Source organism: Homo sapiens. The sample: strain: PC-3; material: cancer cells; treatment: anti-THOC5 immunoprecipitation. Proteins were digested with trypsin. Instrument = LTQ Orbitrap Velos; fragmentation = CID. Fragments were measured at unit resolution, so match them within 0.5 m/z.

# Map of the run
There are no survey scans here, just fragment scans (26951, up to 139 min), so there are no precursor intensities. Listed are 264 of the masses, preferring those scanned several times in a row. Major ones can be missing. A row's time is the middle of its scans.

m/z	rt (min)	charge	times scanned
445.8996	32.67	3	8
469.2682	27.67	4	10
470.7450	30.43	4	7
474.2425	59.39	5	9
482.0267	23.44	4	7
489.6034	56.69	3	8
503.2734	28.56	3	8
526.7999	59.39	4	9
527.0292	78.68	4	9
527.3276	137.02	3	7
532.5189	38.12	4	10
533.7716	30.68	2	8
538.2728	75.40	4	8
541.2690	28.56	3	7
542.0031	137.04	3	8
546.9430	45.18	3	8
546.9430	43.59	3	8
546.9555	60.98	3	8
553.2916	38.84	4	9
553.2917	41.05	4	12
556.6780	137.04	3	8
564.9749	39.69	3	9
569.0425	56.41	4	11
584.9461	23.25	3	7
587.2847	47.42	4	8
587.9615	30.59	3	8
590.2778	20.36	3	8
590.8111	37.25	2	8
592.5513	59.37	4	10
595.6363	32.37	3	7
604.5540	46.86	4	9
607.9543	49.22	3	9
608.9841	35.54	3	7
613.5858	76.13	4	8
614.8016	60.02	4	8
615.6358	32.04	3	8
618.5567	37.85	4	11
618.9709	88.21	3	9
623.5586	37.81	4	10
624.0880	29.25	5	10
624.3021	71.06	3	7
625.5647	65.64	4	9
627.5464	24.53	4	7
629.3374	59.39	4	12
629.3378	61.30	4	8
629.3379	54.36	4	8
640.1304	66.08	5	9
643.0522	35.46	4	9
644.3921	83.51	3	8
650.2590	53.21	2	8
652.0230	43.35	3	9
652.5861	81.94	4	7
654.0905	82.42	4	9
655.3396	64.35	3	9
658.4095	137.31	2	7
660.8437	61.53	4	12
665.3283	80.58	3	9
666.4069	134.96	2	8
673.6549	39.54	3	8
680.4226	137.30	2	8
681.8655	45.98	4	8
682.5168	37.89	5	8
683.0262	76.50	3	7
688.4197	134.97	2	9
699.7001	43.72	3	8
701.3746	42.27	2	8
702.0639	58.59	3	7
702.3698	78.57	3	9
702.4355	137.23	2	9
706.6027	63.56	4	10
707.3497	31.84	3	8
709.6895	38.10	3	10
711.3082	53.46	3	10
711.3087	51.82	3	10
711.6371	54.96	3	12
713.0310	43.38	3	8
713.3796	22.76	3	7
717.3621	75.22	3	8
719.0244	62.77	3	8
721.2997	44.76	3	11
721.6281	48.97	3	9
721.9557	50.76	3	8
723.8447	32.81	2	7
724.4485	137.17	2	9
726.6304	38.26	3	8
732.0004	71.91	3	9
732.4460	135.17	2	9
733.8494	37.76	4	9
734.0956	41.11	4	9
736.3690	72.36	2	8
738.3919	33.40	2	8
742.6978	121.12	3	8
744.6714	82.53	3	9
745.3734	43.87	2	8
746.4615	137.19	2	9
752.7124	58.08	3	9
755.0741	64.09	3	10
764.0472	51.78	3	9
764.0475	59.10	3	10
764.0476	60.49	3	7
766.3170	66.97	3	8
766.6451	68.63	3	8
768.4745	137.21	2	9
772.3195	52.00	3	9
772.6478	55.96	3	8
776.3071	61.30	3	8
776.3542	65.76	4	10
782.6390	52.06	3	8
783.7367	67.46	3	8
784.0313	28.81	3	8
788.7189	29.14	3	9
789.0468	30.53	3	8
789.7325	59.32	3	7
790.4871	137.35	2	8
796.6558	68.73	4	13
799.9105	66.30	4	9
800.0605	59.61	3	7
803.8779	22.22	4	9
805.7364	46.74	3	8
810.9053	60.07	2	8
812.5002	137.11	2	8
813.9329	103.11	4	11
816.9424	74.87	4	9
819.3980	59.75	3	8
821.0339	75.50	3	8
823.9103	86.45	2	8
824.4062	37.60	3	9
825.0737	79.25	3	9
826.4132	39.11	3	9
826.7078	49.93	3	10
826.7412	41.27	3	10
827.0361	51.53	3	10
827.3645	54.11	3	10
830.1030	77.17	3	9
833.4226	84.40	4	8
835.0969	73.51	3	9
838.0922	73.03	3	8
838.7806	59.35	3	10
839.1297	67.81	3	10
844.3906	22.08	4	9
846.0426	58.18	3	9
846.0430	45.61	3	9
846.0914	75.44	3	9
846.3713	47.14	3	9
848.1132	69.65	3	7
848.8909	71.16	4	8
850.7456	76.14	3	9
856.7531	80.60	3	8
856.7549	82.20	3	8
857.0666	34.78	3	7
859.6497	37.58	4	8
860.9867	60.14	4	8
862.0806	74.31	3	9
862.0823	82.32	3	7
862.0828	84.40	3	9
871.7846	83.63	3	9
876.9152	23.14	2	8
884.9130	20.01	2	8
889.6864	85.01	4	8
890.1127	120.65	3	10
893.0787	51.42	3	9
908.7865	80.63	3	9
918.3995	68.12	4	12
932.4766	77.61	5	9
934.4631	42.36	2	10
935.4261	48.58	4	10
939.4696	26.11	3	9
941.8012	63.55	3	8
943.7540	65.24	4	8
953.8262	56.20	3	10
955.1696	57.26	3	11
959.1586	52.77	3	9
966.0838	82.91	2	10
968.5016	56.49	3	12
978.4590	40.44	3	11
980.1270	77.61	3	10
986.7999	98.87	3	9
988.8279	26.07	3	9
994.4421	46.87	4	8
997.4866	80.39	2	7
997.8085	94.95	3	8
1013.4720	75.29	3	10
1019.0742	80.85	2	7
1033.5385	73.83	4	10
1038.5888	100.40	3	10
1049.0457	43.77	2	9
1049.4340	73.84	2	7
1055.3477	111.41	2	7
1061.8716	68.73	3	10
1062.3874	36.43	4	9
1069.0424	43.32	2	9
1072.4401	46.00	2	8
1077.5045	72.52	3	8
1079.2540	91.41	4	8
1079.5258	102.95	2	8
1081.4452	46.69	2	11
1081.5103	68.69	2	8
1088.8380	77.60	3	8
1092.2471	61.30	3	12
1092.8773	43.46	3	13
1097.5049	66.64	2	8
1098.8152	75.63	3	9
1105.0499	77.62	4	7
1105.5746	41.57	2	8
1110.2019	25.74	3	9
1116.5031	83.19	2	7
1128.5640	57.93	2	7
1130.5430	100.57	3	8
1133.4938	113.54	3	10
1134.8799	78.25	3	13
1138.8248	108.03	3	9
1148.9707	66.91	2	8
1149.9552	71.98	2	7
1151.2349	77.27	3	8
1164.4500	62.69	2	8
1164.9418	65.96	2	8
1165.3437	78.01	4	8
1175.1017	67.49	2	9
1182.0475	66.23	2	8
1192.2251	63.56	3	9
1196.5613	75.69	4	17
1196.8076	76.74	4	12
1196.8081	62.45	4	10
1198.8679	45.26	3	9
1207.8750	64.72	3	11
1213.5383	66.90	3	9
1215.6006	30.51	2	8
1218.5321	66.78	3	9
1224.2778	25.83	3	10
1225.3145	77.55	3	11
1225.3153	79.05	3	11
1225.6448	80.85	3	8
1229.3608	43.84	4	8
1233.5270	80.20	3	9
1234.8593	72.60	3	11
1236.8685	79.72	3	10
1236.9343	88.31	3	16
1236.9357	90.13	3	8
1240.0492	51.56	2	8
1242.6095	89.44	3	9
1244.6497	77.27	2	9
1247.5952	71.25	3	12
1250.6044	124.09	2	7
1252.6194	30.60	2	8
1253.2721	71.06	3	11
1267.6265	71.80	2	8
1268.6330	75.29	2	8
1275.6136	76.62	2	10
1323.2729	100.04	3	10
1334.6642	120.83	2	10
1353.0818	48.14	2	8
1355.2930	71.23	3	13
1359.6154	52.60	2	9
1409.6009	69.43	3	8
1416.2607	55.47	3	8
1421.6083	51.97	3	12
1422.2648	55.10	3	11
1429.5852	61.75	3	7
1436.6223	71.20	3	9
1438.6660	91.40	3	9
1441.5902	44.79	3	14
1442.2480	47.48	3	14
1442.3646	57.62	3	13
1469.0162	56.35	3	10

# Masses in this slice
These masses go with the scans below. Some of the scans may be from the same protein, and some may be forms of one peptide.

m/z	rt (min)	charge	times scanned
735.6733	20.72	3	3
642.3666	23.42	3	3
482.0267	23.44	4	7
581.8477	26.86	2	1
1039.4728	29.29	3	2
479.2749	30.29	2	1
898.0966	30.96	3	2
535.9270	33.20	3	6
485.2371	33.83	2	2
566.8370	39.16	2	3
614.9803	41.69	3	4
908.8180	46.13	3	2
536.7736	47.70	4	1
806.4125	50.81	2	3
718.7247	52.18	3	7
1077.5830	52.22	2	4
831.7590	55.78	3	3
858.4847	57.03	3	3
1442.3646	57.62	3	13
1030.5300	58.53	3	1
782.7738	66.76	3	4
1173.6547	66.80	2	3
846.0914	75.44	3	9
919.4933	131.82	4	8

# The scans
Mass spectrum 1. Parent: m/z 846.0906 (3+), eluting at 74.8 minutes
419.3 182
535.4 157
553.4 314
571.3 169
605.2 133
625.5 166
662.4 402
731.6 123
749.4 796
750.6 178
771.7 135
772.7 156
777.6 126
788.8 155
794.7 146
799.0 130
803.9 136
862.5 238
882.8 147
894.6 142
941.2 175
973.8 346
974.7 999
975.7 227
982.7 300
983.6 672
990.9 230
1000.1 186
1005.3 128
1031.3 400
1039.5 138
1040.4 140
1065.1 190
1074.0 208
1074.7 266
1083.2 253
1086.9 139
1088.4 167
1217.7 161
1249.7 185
Peak assignments: no assignments
Best match: no confident match

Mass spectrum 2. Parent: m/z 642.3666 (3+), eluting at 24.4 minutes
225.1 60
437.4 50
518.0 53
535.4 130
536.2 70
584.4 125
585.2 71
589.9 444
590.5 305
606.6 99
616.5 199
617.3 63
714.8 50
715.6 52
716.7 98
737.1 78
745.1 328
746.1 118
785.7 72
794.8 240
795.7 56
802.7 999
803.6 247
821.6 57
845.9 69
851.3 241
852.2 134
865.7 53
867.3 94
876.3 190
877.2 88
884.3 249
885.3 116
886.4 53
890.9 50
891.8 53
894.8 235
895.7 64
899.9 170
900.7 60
Peak assignments: y13++ at 716.7, y14++ +G at 745.1, y15++ +V at 794.8, y16++ +L at 851.3, y17++ +S at 894.8, b2 +HS at 225.1, b4 +LV at 437.4, b17++ at 876.3, b17+++ at 584.4, b17-H2O++ at 867.3
Best match: HSLVGPQQLGGRPAPVRR [high]
Protein: SH3KBP1-binding protein 1 (SHKBP1, Q8TBC3)

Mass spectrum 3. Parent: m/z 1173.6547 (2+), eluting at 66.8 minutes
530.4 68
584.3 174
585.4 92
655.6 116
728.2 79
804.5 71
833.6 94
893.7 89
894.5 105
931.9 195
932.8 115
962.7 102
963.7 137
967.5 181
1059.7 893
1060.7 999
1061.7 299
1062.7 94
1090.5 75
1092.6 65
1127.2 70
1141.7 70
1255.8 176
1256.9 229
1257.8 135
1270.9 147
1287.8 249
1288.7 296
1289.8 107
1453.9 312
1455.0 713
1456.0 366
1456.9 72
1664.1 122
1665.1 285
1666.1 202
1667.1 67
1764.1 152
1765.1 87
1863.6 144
Peak assignments: y5 at 584.3, y6 +A at 655.6, y9 +PPL at 962.7, y10 +P at 1059.7, y12 +PV at 1255.8, y14 +PT at 1453.9, y16 +PL at 1664.1, y17 +T at 1765.1, y18++ +P at 931.9, y19++ +A at 967.5, b10 at 893.7, b14 at 1287.8, y11-NH3 at 1141.7
Best match: APGTSAPTPLPTPVPPPLAPAQLR [high]
Protein: Zinc finger and BTB domain-containing protein 45 (ZBTB45, Q96K62)

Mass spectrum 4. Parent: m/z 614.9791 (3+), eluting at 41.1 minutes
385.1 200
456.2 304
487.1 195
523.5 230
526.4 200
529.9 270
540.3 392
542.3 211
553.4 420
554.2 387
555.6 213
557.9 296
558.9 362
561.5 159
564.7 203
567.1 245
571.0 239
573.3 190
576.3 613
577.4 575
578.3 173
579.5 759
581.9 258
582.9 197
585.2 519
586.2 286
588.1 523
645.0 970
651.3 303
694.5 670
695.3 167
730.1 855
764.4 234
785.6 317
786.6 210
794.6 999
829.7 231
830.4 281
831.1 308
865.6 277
Peak assignments: y5 at 651.3, y6 +L at 764.4, y9++ +HIH at 576.3, y10++ +H at 645.0, y11++ +V at 694.5, y12++ +A at 730.1, y12+++ at 487.1, y13++ +E at 794.6, y14++ +A at 830.4, y15++ +A at 865.6, b4 at 385.1, b5 +A at 456.2, b10++ at 540.3
Best match: [Acetyl]-AAAEAVHHIHLQNFSR [very high]
Protein: Zinc finger and BTB domain-containing protein 45 (ZBTB45, Q96K62)

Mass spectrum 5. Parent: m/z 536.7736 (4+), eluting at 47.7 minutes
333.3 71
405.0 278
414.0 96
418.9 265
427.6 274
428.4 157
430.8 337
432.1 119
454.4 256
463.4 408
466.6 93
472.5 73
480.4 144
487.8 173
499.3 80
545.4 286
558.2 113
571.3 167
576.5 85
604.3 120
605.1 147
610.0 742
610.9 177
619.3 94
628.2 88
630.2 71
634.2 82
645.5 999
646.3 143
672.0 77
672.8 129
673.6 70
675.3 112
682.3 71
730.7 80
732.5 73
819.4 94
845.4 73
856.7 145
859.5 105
Peak assignments: y5 at 571.3, y7 +ER at 856.7, b10++ at 463.4, b10-H2O++ at 454.4
Best match: VSMLPSGVGPEYAERPEVAR [low] / PWSKEGPNQYLPQITWTV [very low]
Protein: Rho guanine nucleotide exchange factor 18 (ARHGEF18, Q6ZSZ5), if the peptide is right

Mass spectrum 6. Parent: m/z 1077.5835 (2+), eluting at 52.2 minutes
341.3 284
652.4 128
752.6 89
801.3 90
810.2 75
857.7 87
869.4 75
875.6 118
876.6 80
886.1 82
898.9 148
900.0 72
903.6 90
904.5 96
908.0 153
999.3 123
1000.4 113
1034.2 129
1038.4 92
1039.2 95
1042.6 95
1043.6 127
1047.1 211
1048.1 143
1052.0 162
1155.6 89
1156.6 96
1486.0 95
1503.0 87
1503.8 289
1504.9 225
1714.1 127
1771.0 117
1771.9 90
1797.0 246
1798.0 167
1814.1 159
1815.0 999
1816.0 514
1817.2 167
Peak assignments: y3 +PPK at 341.3, y6 +PLT at 652.4, y8 +GT at 810.2, b8 at 903.6, b15 at 1503.0, b18 +PLT at 1814.1, b11-H2O at 1156.6, b18-NH3 at 1797.0, a8 at 875.6, b18-NH3 isotope at 1798.0
Best match: RPPTPAPWPSSGLGTPLTPPK [high]
Protein: SH3KBP1-binding protein 1 (SHKBP1, Q8TBC3)

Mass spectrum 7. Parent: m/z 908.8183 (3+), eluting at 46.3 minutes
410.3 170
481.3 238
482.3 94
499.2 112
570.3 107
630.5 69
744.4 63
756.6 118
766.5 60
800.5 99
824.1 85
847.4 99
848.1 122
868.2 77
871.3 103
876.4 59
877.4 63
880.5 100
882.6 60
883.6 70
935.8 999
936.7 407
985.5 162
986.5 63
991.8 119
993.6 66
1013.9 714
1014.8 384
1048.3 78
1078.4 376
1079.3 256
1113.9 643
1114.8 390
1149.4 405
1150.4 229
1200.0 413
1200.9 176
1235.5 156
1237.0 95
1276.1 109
Peak assignments: y6 at 630.5, y8 +HL at 880.5, y9 +I at 993.6, y18++ at 935.8, y19++ +V at 985.5, y20++ +G at 1013.9, y21++ +E at 1078.4, y22++ +A at 1113.9, y23++ +A at 1149.4, y23+++ at 766.5, y24++ +T at 1200.0, y24+++ at 800.5, y25++ +A at 1235.5, y25+++ at 824.1, y27+++ +AA at 871.3, b6 at 499.2, b7 +A at 570.3, b21++ at 991.8, b22++ +L at 1048.3, b27++ at 1276.1, b5-H2O at 410.3, b6-H2O at 481.3, y15-H2O++ or b9 at 756.6, b6-H2O isotope at 482.3
Best match: [Acetyl]-AAAATAAEGVPSRGPPGEVIHLNVGGKR [high]
Protein: SH3KBP1-binding protein 1 (SHKBP1, Q8TBC3)

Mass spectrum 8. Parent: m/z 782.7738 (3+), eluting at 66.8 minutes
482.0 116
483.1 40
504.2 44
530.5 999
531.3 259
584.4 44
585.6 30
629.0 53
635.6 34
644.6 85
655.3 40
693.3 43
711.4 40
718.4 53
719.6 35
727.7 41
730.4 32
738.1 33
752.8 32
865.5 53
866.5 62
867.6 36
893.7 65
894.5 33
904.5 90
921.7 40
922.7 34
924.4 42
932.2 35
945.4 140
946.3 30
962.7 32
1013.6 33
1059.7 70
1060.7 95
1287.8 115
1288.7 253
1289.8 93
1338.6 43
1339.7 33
Same neutral mass as scan 3, in a different charge state and at about the same time. Shared peaks include that scan's b14, y5, y9 and y10.
Peak assignments: y5 at 584.4, y8 +PLA at 865.5, y9 +P at 962.7, y9++ at 482.0, y10 +P at 1059.7, y10++ at 530.5, y14++ at 727.7, b14 at 1287.8, b14++ at 644.6, b20-H2O++ at 921.7
Best match: APGTSAPTPLPTPVPPPLAPAQLR [high]
Protein: Zinc finger and BTB domain-containing protein 45 (ZBTB45, Q96K62)

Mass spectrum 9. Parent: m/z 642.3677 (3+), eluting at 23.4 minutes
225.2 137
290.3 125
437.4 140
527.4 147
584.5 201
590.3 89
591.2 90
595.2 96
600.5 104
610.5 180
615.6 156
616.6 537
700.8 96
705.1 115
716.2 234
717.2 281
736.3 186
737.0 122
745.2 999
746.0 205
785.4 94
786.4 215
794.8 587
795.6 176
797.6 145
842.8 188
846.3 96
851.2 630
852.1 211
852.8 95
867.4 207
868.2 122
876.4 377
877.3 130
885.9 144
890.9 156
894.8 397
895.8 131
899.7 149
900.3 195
The same precursor as scan 2. Recurring here: that scan's b2, b4, b17++, y14++, y15++, y16++ and y17++.
Peak assignments: y4 at 527.4, y14++ at 745.2, y15++ +V at 794.8, y16++ +L at 851.2, y17++ +S at 894.8, b2 +HS at 225.2, b4 +LV at 437.4, b6 +GP at 591.2, b17++ at 876.4
Best match: HSLVGPQQLGGRPAPVRR [very high]
Protein: SH3KBP1-binding protein 1 (SHKBP1, Q8TBC3)

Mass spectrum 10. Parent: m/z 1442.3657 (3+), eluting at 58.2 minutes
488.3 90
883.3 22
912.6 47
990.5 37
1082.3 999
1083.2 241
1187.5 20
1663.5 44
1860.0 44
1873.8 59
Peak assignments: b16++ at 883.3
Best match: M[Oxidation]QTSNQM[Oxidation]QTDSLSPSPNPVSPVPLNNPTSAPRYGTVIPNR [very low]
Protein: Isoform 2 of Protein boule-like (BOLL, Q8N9W6-2), if the peptide is right

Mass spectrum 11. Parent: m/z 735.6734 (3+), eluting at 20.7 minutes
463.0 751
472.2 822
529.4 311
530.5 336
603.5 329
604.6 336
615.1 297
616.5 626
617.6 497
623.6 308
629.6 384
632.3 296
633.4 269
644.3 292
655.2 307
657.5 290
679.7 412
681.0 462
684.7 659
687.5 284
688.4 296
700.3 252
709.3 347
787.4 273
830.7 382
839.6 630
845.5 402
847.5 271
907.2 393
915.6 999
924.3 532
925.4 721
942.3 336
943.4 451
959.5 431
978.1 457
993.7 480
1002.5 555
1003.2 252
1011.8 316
Peak assignments: y5 at 529.4, y6 +S at 616.5, y7 +A at 687.5, y9 +GT at 845.5, y13++ at 623.6, y20++ at 924.3, b7 at 644.3, b14++ at 632.3, b15++ +P at 681.0, b16++ +G at 709.3, b16-H2O++ at 700.3
Best match: LASSPSTSDGGTDSPGTASPSPTK [high]
Protein: BTB/POZ domain-containing protein KCTD3 (KCTD3, Q9Y597)

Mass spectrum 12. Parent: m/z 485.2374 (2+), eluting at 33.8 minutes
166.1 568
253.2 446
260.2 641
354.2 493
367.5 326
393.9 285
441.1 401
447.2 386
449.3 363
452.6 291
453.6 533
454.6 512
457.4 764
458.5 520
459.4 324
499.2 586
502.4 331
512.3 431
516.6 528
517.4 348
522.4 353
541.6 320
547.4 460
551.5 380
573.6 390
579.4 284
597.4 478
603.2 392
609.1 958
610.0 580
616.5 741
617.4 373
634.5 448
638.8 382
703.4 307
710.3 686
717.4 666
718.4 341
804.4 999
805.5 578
Peak assignments: y1 +F at 166.1, y2 +S at 253.2, y3 +T at 354.2, y5 +NE at 597.4, y6 +L at 710.3, b2 +MK at 260.2, b5 +LNE at 616.5, b6 +T at 717.4, b7 +S at 804.4, y5-H2O at 579.4, b7-H2O++ at 393.9, b5 isotope at 617.4, b6 isotope at 718.4, b7 isotope at 805.5
Best match: MKLNETSF [very high]
Protein: SH3KBP1-binding protein 1 (SHKBP1, Q8TBC3)

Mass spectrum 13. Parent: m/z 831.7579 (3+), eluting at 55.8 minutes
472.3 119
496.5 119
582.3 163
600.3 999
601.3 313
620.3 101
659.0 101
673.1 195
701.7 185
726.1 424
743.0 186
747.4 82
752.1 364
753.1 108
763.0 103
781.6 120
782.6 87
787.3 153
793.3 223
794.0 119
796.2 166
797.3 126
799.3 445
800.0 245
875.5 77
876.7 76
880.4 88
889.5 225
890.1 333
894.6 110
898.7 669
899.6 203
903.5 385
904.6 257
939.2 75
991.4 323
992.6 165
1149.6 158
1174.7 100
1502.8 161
Relative to scan 6, the neutral mass is about 339.10 Da heavier. Shared peaks include that scan's b8 and b15. Moved by the same mass: scan 6's y6 to 991.4 (y8 here), y8 to 1149.6 (y10 here).
Peak assignments: y5 at 600.3, y7 +LT[Phospho] at 894.6, y8 +P at 991.4, y8++ at 496.5, y10 +GT at 1149.6, y15++ at 796.2, b6 at 620.3, b8 +PW at 903.5, b11 +PSS at 1174.7, b13++ +GL at 673.1, b14++ +G at 701.7, b15 +T at 1502.8, b15++ at 752.1, b15-H2O++ at 743.0, b18-H3PO4++ at 898.7, a8 at 875.5, precursor-H3PO4+++ at 799.3, y5 isotope at 601.3, b8 isotope at 904.6, y8 isotope at 992.6
Best match: RPPTPAPWPSSGLGTPLT[Phospho]PPKMK [high]
Protein: SH3KBP1-binding protein 1 (SHKBP1, Q8TBC3)

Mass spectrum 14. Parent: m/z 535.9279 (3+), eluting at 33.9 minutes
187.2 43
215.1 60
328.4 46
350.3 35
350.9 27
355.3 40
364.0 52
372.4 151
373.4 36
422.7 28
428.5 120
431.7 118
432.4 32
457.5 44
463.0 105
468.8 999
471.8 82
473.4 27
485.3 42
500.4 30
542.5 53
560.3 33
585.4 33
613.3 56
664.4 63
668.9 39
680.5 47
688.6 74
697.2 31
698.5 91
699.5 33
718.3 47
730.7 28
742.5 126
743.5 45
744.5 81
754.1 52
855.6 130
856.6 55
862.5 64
Peak assignments: no assignments
Best match: unassigned

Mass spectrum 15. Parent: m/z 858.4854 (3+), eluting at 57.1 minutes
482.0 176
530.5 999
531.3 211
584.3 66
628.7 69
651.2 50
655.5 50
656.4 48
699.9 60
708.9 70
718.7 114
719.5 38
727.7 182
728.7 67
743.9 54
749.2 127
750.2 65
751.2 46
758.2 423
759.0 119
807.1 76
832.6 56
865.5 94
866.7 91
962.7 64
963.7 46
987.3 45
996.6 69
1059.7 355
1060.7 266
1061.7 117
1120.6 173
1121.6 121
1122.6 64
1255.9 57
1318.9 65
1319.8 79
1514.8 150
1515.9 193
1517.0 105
Compared with scan 8, this peptide measures about 227.13 Da heavier. Shared peaks include that scan's y5, y8, y9, y9++, y10, y10++ and y14++. Moved by the same mass, divided by the ion's charge: that scan's b14 to 1514.8 (b16 here), b14++ to 758.2 (b16++ here).
Peak assignments: y5 at 584.3, y6 +A at 655.5, y8 +PL at 865.5, y9 +P at 962.7, y9++ at 482.0, y10 +P at 1059.7, y10++ at 530.5, y12 +PV at 1255.9, y14++ +PT at 727.7, y16++ +PL at 832.6, b12 at 1120.6, b14 +PT at 1318.9, b16 +PV at 1514.8, b16++ at 758.2, y14-H2O++ at 718.7, b16-H2O++ at 749.2, y9 isotope at 963.7, y10 isotope at 1060.7, b12 isotope at 1121.6
Best match: ARAPGTSAPTPLPTPVPPPLAPAQLR [high]
Protein: Zinc finger and BTB domain-containing protein 45 (ZBTB45, Q96K62)

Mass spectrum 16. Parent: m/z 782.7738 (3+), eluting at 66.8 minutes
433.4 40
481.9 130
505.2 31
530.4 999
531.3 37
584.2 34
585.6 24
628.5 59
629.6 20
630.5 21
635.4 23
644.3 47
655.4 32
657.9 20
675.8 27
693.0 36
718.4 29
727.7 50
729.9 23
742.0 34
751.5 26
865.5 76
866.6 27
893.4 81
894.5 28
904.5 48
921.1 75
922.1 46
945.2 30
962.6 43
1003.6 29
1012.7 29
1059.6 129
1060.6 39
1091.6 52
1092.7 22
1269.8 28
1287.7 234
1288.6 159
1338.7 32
Same precursor as scan 8 and at about the same time. Shared peaks include that scan's b14, b14++, y5, y8, y9, y9++, y10 and y10++.
Peak assignments: y5 at 584.2, y6 +A at 655.4, y8 +PL at 865.5, y8++ at 433.4, y9 +P at 962.6, y9++ at 481.9, y10 +P at 1059.6, y10++ at 530.4, y12++ +PV at 628.5, b10 at 893.4, b12 +PT at 1091.6, b14 +PV at 1287.7, b14++ at 644.3, b15++ +P at 693.0, y7-NH3 at 751.5, y14-H2O++ at 718.4, b14-H2O++ at 635.4, y8 isotope at 866.6, b10 isotope at 894.5, y10 isotope at 1060.6, b12 isotope at 1092.7, b14 isotope at 1288.6
Best match: APGTSAPTPLPTPVPPPLAPAQLR [high]
Protein: Zinc finger and BTB domain-containing protein 45 (ZBTB45, Q96K62)

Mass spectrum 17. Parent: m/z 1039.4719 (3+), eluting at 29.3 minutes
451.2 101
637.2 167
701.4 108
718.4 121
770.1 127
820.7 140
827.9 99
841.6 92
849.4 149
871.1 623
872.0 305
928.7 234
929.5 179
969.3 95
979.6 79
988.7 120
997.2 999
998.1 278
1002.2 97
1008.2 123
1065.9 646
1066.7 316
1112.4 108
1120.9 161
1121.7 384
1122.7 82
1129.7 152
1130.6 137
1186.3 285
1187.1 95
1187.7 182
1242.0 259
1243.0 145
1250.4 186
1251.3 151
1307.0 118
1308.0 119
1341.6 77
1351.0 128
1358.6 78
Peak assignments: y11++ at 637.2, y12++ +E at 701.4, y14++ +TH at 820.7, y15++ +T at 871.1, y16++ +D at 928.7, y17++ +H at 997.2, y18++ +H at 1065.9, y19++ +Q at 1129.7, y20++ +L at 1186.3, y21++ +Q at 1250.4, y22++ +L at 1307.0, b12-H2O at 1358.6, a7 at 718.4, y13++ or b21+++ at 770.1, y7-NH3 or b15-H2O++ at 849.4
Best match: ESNSSLQLQHHDTTHEAATYGSMRPYR [very high]
Protein: BTB/POZ domain-containing protein KCTD3 (KCTD3, Q9Y597)

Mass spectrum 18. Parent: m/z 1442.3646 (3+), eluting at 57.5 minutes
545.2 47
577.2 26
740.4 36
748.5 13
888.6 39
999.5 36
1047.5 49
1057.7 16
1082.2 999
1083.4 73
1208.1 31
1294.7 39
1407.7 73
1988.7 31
Peak assignments: b20++ or y20++ at 1082.2
Best match: M[Oxidation]QTSNQM[Oxidation]QTDSLSPSPNPVSPVPLNNPTSAPRYGTVIPNR [very low] / M[Oxidation]QTSNQMQTDSLSP[Oxidation]SPNPVSPVPLNNPTSAPRYGTVIPNR [very low] / M[Oxidation]QTSNQMQTDSLSPSP[Oxidation]NPVSPVPLNNPTSAPRYGTVIPNR [very low] / M[Oxidation]QTSNQMQTDSLSPSPNP[Oxidation]VSPVPLNNPTSAPRYGTVIPNR [very low]
Protein: Isoform 2 of Protein boule-like (BOLL, Q8N9W6-2), if the peptide is right

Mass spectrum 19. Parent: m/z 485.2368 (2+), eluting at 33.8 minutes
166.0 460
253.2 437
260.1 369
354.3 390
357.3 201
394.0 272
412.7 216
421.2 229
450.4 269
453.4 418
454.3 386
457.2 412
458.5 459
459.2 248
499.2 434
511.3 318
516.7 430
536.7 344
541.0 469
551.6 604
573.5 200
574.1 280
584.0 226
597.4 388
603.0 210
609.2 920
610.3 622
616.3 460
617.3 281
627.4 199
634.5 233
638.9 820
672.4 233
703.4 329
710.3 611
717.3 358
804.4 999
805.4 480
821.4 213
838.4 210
The same precursor as scan 12 and at about the same time. The peaks in common include scan 12's b5, b6, b7, y1, y2, y3, y5 and y6.
Peak assignments: y1 +F at 166.0, y2 +S at 253.2, y3 +T at 354.3, y5 +NE at 597.4, y6 +L at 710.3, y7 +K at 838.4, b2 +MK at 260.1, b5 +LNE at 616.3, b6 +T at 717.3, b7 +S at 804.4, y7-NH3 at 821.4, b7 isotope at 805.4
Best match: MKLNETSF [very high]
Protein: SH3KBP1-binding protein 1 (SHKBP1, Q8TBC3)

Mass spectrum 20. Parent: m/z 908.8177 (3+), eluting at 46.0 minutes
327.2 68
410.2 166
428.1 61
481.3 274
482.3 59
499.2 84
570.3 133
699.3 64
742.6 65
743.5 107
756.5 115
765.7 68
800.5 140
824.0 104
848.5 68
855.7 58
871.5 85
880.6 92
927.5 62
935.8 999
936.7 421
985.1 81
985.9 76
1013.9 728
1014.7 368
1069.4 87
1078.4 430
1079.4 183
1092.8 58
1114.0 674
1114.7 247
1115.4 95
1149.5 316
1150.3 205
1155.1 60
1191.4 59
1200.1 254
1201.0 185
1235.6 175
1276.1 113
Same precursor as scan 7 and at about the same time. The peaks in common include that scan's y20++, y21++, y22++, y23++, y24++, y24+++, y25+++ and y27+++.
Peak assignments: y7 at 743.5, y8 +H at 880.6, y10 +VI at 1092.8, y15++ at 765.7, y18++ +PSR at 935.8, y19++ +V at 985.1, y20++ +G at 1013.9, y21++ +E at 1078.4, y22++ +A at 1114.0, y23++ +A at 1149.5, y24++ +T at 1200.1, y24+++ at 800.5, y25+++ +A at 824.0, y27+++ +AA at 871.5, b4 at 327.2, b5 +T at 428.1, b6 +A at 499.2, b7 +A at 570.3, b8 +E at 699.3, b9 +G at 756.5, b24++ at 1155.1, b27++ +GGK at 1276.1, b5-H2O at 410.2, b6-H2O at 481.3, y25++ or b14-NH3 at 1235.6, b6-H2O isotope at 482.3
Best match: [Acetyl]-AAAATAAEGVPSRGPPGEVIHLNVGGKR [very high]
Protein: SH3KBP1-binding protein 1 (SHKBP1, Q8TBC3)

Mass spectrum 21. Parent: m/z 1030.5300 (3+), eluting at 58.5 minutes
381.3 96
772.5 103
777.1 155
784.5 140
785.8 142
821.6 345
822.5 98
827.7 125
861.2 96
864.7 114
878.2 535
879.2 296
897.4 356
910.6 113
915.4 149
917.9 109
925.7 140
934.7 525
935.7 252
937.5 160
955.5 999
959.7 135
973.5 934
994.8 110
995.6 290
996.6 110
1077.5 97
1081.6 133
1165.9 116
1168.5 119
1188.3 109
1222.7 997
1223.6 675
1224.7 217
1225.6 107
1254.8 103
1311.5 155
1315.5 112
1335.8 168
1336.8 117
Peak assignments: y10 at 1222.7, y11 +L at 1335.8, b15++ at 785.8, b17++ +SP at 878.2, b18++ +L at 934.7, b15-H2O++ at 777.1, b18-H2O++ or y16++ at 925.7, y10 isotope at 1223.6
Best match: LPILETAFPAGEPHPSPLDSIMSNRFPR [low]
Protein: Zinc finger SWIM domain-containing protein 4 (ZSWIM4, Q9H7M6), if the peptide is right

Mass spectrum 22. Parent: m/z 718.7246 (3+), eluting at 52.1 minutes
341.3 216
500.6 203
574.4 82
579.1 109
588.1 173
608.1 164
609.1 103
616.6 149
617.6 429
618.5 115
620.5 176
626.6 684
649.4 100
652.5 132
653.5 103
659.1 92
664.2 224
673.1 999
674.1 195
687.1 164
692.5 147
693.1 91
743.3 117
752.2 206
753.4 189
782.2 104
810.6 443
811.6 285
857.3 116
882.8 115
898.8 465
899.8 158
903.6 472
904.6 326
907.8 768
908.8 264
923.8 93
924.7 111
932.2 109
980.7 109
Same neutral mass as scan 6, at another charge and at about the same time. Recurring here: that scan's b8, y3, y6 and y8.
Peak assignments: y3 +PPK at 341.3, y6 +PLT at 652.5, y8 +GT at 810.6, y10 +GL at 980.7, y13++ +PSS at 626.6, b6 at 620.5, b8 +PW at 903.6, b11++ +PSS at 588.1, b12++ +G at 616.6, b13++ +L at 673.1, b15++ +GT at 752.2, b17++ +PL at 857.3, b18++ +T at 907.8, y13-H2O++ at 617.6, b11-H2O++ at 579.1, b14-H2O++ at 692.5, b18-H2O++ at 898.8, y8 isotope at 811.6, b8 isotope at 904.6
Best match: RPPTPAPWPSSGLGTPLTPPK [very high]
Protein: SH3KBP1-binding protein 1 (SHKBP1, Q8TBC3)

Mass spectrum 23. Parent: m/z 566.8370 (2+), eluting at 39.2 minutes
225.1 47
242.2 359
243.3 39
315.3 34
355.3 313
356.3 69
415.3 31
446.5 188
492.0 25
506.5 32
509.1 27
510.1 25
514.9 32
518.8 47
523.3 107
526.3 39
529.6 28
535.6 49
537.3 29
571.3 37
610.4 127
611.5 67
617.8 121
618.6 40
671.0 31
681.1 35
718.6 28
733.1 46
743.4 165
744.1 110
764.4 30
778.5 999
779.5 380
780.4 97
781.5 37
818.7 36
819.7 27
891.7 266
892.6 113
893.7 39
Peak assignments: y3 +PAK at 315.3, y6 +PPT at 610.4, y8 +PA at 778.5, y9 +L at 891.7, y9++ at 446.5, b2 +LQ at 242.2, b3 +L at 355.3, b5 +PA at 523.3, b8 +PPT at 818.7, b2-NH3 at 225.1, b5-NH3 at 506.5, b3 isotope at 356.3, y6 isotope at 611.5, y8 isotope at 779.5, y9 isotope at 892.6
Best match: LQLPAPPTPAK [very high]
Protein: Zinc finger and BTB domain-containing protein 45 (ZBTB45, Q96K62)

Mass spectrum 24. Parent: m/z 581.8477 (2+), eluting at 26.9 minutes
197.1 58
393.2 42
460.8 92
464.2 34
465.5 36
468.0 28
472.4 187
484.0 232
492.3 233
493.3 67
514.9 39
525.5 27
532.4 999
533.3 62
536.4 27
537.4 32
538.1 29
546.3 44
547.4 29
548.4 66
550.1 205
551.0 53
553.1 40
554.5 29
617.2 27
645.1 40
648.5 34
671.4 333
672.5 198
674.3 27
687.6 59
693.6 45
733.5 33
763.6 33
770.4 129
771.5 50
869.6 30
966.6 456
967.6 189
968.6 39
Peak assignments: y6 at 671.4, y7 +V at 770.4, y8 +V at 869.6, y9 +P at 966.6, y9++ at 484.0, y10++ +P at 532.4, b2 +VP at 197.1, b4 +PV at 393.2, b5 +V at 492.3, b5 isotope at 493.3, y9 isotope at 967.6
Best match: VPPVVPAQTVR [very high]
Protein: Zinc finger and BTB domain-containing protein 45 (ZBTB45, Q96K62)

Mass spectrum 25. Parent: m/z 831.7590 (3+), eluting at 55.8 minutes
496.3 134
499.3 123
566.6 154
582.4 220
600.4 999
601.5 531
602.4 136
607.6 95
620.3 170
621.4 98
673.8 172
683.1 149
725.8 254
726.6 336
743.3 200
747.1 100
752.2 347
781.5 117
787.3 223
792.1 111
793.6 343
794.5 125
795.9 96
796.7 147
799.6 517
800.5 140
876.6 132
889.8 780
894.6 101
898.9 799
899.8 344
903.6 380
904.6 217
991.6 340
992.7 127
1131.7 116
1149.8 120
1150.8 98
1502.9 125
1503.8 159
Same precursor as scan 13 and at about the same time. Shared peaks include scan 13's b15, b15++, y5, y7, y8, y8++, y10 and y15++.
Peak assignments: y5 at 600.4, y6 +T[Phospho] at 781.5, y7 +L at 894.6, y8 +P at 991.6, y8++ at 496.3, y10 +GT at 1149.8, y15++ at 795.9, b6 at 620.3, b8 +PW at 903.6, b15 at 1502.9, b15++ at 752.2, y5-H2O at 582.4, y10-H2O at 1131.7, b12-H2O++ at 607.6, b18-H3PO4++ at 898.9, precursor-H3PO4+++ at 799.6, b8 isotope at 904.6, y8 isotope at 992.7, y10 isotope at 1150.8
Best match: RPPTPAPWPSSGLGTPLT[Phospho]PPKMK [high]
Protein: SH3KBP1-binding protein 1 (SHKBP1, Q8TBC3)

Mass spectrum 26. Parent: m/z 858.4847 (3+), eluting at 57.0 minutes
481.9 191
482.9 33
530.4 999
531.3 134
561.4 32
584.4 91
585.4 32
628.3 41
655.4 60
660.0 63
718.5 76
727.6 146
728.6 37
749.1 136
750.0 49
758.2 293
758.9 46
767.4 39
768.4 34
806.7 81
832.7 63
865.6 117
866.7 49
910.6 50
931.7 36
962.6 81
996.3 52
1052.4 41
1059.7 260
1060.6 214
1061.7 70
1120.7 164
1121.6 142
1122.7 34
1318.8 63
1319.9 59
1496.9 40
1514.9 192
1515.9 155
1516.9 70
The same precursor as scan 15 and at about the same time. Shared peaks include that scan's y6, y8, y9, y9++, y10, y10++, y14++ and y16++.
Peak assignments: y5 at 584.4, y6 +A at 655.4, y8 +PL at 865.6, y9 +P at 962.6, y9++ at 481.9, y10 +P at 1059.7, y10++ at 530.4, y14++ at 727.6, y16++ +PL at 832.7, y18++ +PT at 931.7, b10 at 910.6, b12 +PL at 1120.7, b14 +PT at 1318.8, b14++ at 660.0, b16 +PV at 1514.9, b16++ at 758.2, b17++ +P at 806.7, y14-H2O++ at 718.5, b16-H2O at 1496.9, b16-H2O++ at 749.1, y5 isotope at 585.4, y8 isotope at 866.7, y10 isotope at 1060.6, b12 isotope at 1121.6, b14 isotope at 1319.9, b16 isotope at 1515.9
Best match: ARAPGTSAPTPLPTPVPPPLAPAQLR [high]
Protein: Zinc finger and BTB domain-containing protein 45 (ZBTB45, Q96K62)

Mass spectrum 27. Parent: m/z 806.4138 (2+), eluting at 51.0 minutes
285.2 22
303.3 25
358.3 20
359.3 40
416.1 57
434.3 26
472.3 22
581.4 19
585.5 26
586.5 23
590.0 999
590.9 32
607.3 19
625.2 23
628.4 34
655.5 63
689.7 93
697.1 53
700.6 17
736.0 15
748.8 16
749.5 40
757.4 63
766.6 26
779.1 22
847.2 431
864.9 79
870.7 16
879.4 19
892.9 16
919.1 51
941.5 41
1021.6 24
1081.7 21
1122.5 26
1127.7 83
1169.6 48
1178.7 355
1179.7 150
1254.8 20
Peak assignments: y8 at 757.4, y11 +PNL at 1081.7, y12 +P at 1178.7, y12++ at 590.0, y13++ +M at 655.5, b3 +SNT at 303.3, b4 +M at 434.3, b6 +PP at 628.4, b3-H2O at 285.2, b4-H2O at 416.1, y12 isotope at 1179.7
Best match: SNTMPPNLGNAGLLGR [very high]
Protein: SH3KBP1-binding protein 1 (SHKBP1, Q8TBC3)

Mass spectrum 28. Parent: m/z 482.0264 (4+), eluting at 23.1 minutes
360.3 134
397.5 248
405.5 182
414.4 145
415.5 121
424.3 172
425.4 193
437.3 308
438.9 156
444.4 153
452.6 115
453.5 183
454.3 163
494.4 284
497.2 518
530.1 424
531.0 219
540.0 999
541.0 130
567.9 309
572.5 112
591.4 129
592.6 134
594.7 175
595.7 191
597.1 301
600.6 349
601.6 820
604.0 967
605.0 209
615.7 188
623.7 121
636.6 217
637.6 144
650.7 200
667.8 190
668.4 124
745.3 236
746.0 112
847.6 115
Same neutral mass as scan 9, at another charge and at about the same time. The peaks in common include scan 9's b4, b6 and y14++.
Peak assignments: y10++ at 540.0, y11++ +Q at 604.0, y12++ +Q at 667.8, y14++ +GP at 745.3, y14+++ at 497.2, y15+++ +V at 530.1, y16+++ +L at 567.9, y17+++ +S at 597.1, b4 at 437.3, b5 +G at 494.4, b6 +P at 591.4, b8 +QQ at 847.6, b8++ at 424.3, b7++ or y10+++ at 360.3
Best match: HSLVGPQQLGGRPAPVRR [very high]
Protein: SH3KBP1-binding protein 1 (SHKBP1, Q8TBC3)

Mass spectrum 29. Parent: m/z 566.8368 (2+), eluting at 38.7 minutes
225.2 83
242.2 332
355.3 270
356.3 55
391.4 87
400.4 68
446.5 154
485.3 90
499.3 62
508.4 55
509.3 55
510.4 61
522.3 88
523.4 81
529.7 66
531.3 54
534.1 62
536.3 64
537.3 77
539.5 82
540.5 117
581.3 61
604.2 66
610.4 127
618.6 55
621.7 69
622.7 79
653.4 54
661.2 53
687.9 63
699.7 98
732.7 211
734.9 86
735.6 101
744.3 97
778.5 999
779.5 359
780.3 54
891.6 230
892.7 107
The same precursor as scan 23 and at about the same time. The peaks in common include that scan's b2, b3, b5, y6, y8, y9 and y9++.
Peak assignments: y6 at 610.4, y8 +PA at 778.5, y9 +L at 891.6, y9++ at 446.5, y10++ +Q at 510.4, b2 +LQ at 242.2, b3 +L at 355.3, b5 +PA at 523.4, b2-NH3 at 225.2, b3 isotope at 356.3, y8 isotope at 779.5, y9 isotope at 892.7
Best match: LQLPAPPTPAK [high]
Protein: Zinc finger and BTB domain-containing protein 45 (ZBTB45, Q96K62)

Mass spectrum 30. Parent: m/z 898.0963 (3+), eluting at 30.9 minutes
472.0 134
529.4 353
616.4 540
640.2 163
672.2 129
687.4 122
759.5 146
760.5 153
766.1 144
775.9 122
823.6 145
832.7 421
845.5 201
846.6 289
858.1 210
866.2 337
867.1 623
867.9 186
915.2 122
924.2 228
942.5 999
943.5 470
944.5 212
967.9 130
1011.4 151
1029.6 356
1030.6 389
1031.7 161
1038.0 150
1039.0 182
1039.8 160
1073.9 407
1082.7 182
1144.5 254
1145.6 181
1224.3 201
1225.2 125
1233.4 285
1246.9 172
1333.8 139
Compared with scan 11, the neutral mass is about 487.27 Da heavier. Recurring here: that scan's y5, y6, y7 and y9.
Peak assignments: y5 at 529.4, y6 +S at 616.4, y7 +A at 687.4, y9 +GT at 845.5, y10 +P at 942.5, y11 +S at 1029.6, y12 +D at 1144.5, y21++ at 967.9, y26++ at 1233.4, b7 at 759.5, b8 +S at 846.6, b10 +PS at 1030.6, b13 +TSD at 1333.8, b17++ at 832.7, b22++ at 1039.0, b23++ +S at 1082.7, y26-H2O++ at 1224.3, b16-H2O++ at 766.1, b17-H2O++ or y18-NH3++ at 823.6, y20++ or b19++ at 924.2, b10 isotope at 1031.7, y12 isotope at 1145.6
Best match: KVPYLASSPSTSDGGTDSPGTASPSPTK [very high]
Protein: BTB/POZ domain-containing protein KCTD3 (KCTD3, Q9Y597)

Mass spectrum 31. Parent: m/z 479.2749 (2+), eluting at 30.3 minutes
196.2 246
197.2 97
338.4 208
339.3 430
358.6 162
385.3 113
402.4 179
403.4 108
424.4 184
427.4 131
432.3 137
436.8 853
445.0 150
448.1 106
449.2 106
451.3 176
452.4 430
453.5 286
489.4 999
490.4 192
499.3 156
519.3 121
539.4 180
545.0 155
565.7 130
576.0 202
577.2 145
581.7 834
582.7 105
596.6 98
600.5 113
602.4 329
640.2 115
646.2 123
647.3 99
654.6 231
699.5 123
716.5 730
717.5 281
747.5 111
Peak assignments: y3 +NIR at 402.4, y4 +S at 489.4, y5 +L at 602.4, y6 +N at 716.5, y3-NH3 at 385.3, b3-H2O at 338.4, b3-NH3 at 339.3, b4-H2O at 451.3, y4 isotope at 490.4, y6 isotope at 717.5
Best match: QINLSNIR [high]
Protein: Staphylococcal nuclease domain-containing protein 1 (SND1, Q7KZF4)

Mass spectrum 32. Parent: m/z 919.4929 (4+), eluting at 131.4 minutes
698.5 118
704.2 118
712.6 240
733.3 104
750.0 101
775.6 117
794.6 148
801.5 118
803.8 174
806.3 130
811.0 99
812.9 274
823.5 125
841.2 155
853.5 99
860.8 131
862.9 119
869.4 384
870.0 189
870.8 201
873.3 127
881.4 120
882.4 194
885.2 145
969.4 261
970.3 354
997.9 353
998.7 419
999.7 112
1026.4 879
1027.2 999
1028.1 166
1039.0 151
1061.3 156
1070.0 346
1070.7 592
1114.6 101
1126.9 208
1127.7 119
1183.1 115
Peak assignments: y16++ at 869.4, b19++ at 969.4
Best match: ELSKAKEIISAASPTTIPVLDALAQSM[Oxidation]ITESMAIK via the M+1 peak [very low] / ELSKAKEIISAASPTTIPVLDALAQSMITESM[Oxidation]AIK via the M+1 peak [very low]
Protein: Dystonin (DST, Q03001), if the peptide is right

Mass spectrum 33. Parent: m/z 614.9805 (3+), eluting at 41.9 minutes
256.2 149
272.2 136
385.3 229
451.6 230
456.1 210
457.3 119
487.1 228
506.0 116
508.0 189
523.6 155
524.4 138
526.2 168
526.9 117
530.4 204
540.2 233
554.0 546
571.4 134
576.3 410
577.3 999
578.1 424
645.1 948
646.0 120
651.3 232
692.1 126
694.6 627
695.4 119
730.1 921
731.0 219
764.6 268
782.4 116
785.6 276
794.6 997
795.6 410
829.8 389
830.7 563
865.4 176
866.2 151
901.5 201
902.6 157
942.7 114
The same precursor as scan 4. The peaks in common include scan 4's y5, y6, y9++, y10++, y11++, y12++, y13++ and y15++.
Peak assignments: y5 at 651.3, y6 +L at 764.6, y7 +H at 901.5, y7++ at 451.6, y8++ +I at 508.0, y9++ +H at 576.3, y10++ +H at 645.1, y11++ +V at 694.6, y12++ +A at 730.1, y13++ +E at 794.6, y13+++ at 530.4, y14++ +A at 829.8, y14+++ at 554.0, y15++ +A at 865.4, y15+++ at 577.3, b3 +[Acetyl]-AAA at 256.2, b4 +E at 385.3, b5 +A at 456.1, b9 at 942.7, b10++ +H at 540.2, y13-H2O++ at 785.6, b14-H2O++ at 782.4
Best match: [Acetyl]-AAAEAVHHIHLQNFSR [very high]
Protein: Zinc finger and BTB domain-containing protein 45 (ZBTB45, Q96K62)

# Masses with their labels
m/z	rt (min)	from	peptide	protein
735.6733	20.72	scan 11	LASSPSTSDGGTDSPGTASPSPTK	KCTD3
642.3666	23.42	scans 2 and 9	HSLVGPQQLGGRPAPVRR	SHKBP1
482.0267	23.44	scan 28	HSLVGPQQLGGRPAPVRR	SHKBP1
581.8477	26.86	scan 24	VPPVVPAQTVR	ZBTB45
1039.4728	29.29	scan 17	ESNSSLQLQHHDTTHEAATYGSMRPYR	KCTD3
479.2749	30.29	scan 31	QINLSNIR	SND1
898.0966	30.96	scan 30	KVPYLASSPSTSDGGTDSPGTASPSPTK	KCTD3
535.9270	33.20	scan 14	not assigned	-
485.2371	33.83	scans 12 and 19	MKLNETSF	SHKBP1
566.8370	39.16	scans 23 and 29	LQLPAPPTPAK	ZBTB45
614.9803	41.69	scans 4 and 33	[Acetyl]-AAAEAVHHIHLQNFSR	ZBTB45
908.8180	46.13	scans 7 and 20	[Acetyl]-AAAATAAEGVPSRGPPGEVIHLNVGGKR	SHKBP1
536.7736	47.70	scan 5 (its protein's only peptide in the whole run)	VSMLPSGVGPEYAERPEVAR (uncertain)	ARHGEF18, if the peptide is right (rests on one peptide)
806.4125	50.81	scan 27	SNTMPPNLGNAGLLGR	SHKBP1
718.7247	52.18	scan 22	RPPTPAPWPSSGLGTPLTPPK	SHKBP1
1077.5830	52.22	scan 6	RPPTPAPWPSSGLGTPLTPPK	SHKBP1
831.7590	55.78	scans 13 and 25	RPPTPAPWPSSGLGTPLT[Phospho]PPKMK	SHKBP1
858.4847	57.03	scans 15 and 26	ARAPGTSAPTPLPTPVPPPLAPAQLR	ZBTB45
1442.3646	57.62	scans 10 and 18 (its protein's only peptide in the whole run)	M[Oxidation]QTSNQM[Oxidation]QTDSLSPSPNPVSPVPLNNPTSAPRYGTVIPNR (only a guess)	BOLL, if the peptide is right (rests on one peptide)
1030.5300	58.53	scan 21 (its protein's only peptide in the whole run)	LPILETAFPAGEPHPSPLDSIMSNRFPR (uncertain)	ZSWIM4, if the peptide is right (rests on one peptide)
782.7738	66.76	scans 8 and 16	APGTSAPTPLPTPVPPPLAPAQLR	ZBTB45
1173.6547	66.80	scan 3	APGTSAPTPLPTPVPPPLAPAQLR	ZBTB45
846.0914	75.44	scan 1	not assigned	-
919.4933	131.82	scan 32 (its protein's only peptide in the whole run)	ELSKAKEIISAASPTTIPVLDALAQSM[Oxidation]ITESMAIK via the M+1 peak (only a guess)	DST, if the peptide is right (rests on one peptide)

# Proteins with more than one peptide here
- Scans 2, 6, 7, 9, 12, 13, 19, 20, 22, 25, 27 and 28: 6 peptides of SH3KBP1-binding protein 1 (SHKBP1, Q8TBC3). These scans cover residues 2-29, 143-176 and 679-707 of its 707 residues.
- Scans 3, 4, 8, 15, 16, 23, 24, 26, 29 and 33: 5 peptides of Zinc finger and BTB domain-containing protein 45 (ZBTB45, Q96K62). These scans cover residues 2-17, 71-81, 125-150 and 179-189 of its 511 residues.
- Scans 11, 17 and 30: 3 peptides of BTB/POZ domain-containing protein KCTD3 (KCTD3, Q9Y597). These scans cover residues 625-651 and 769-796 of its 815 residues.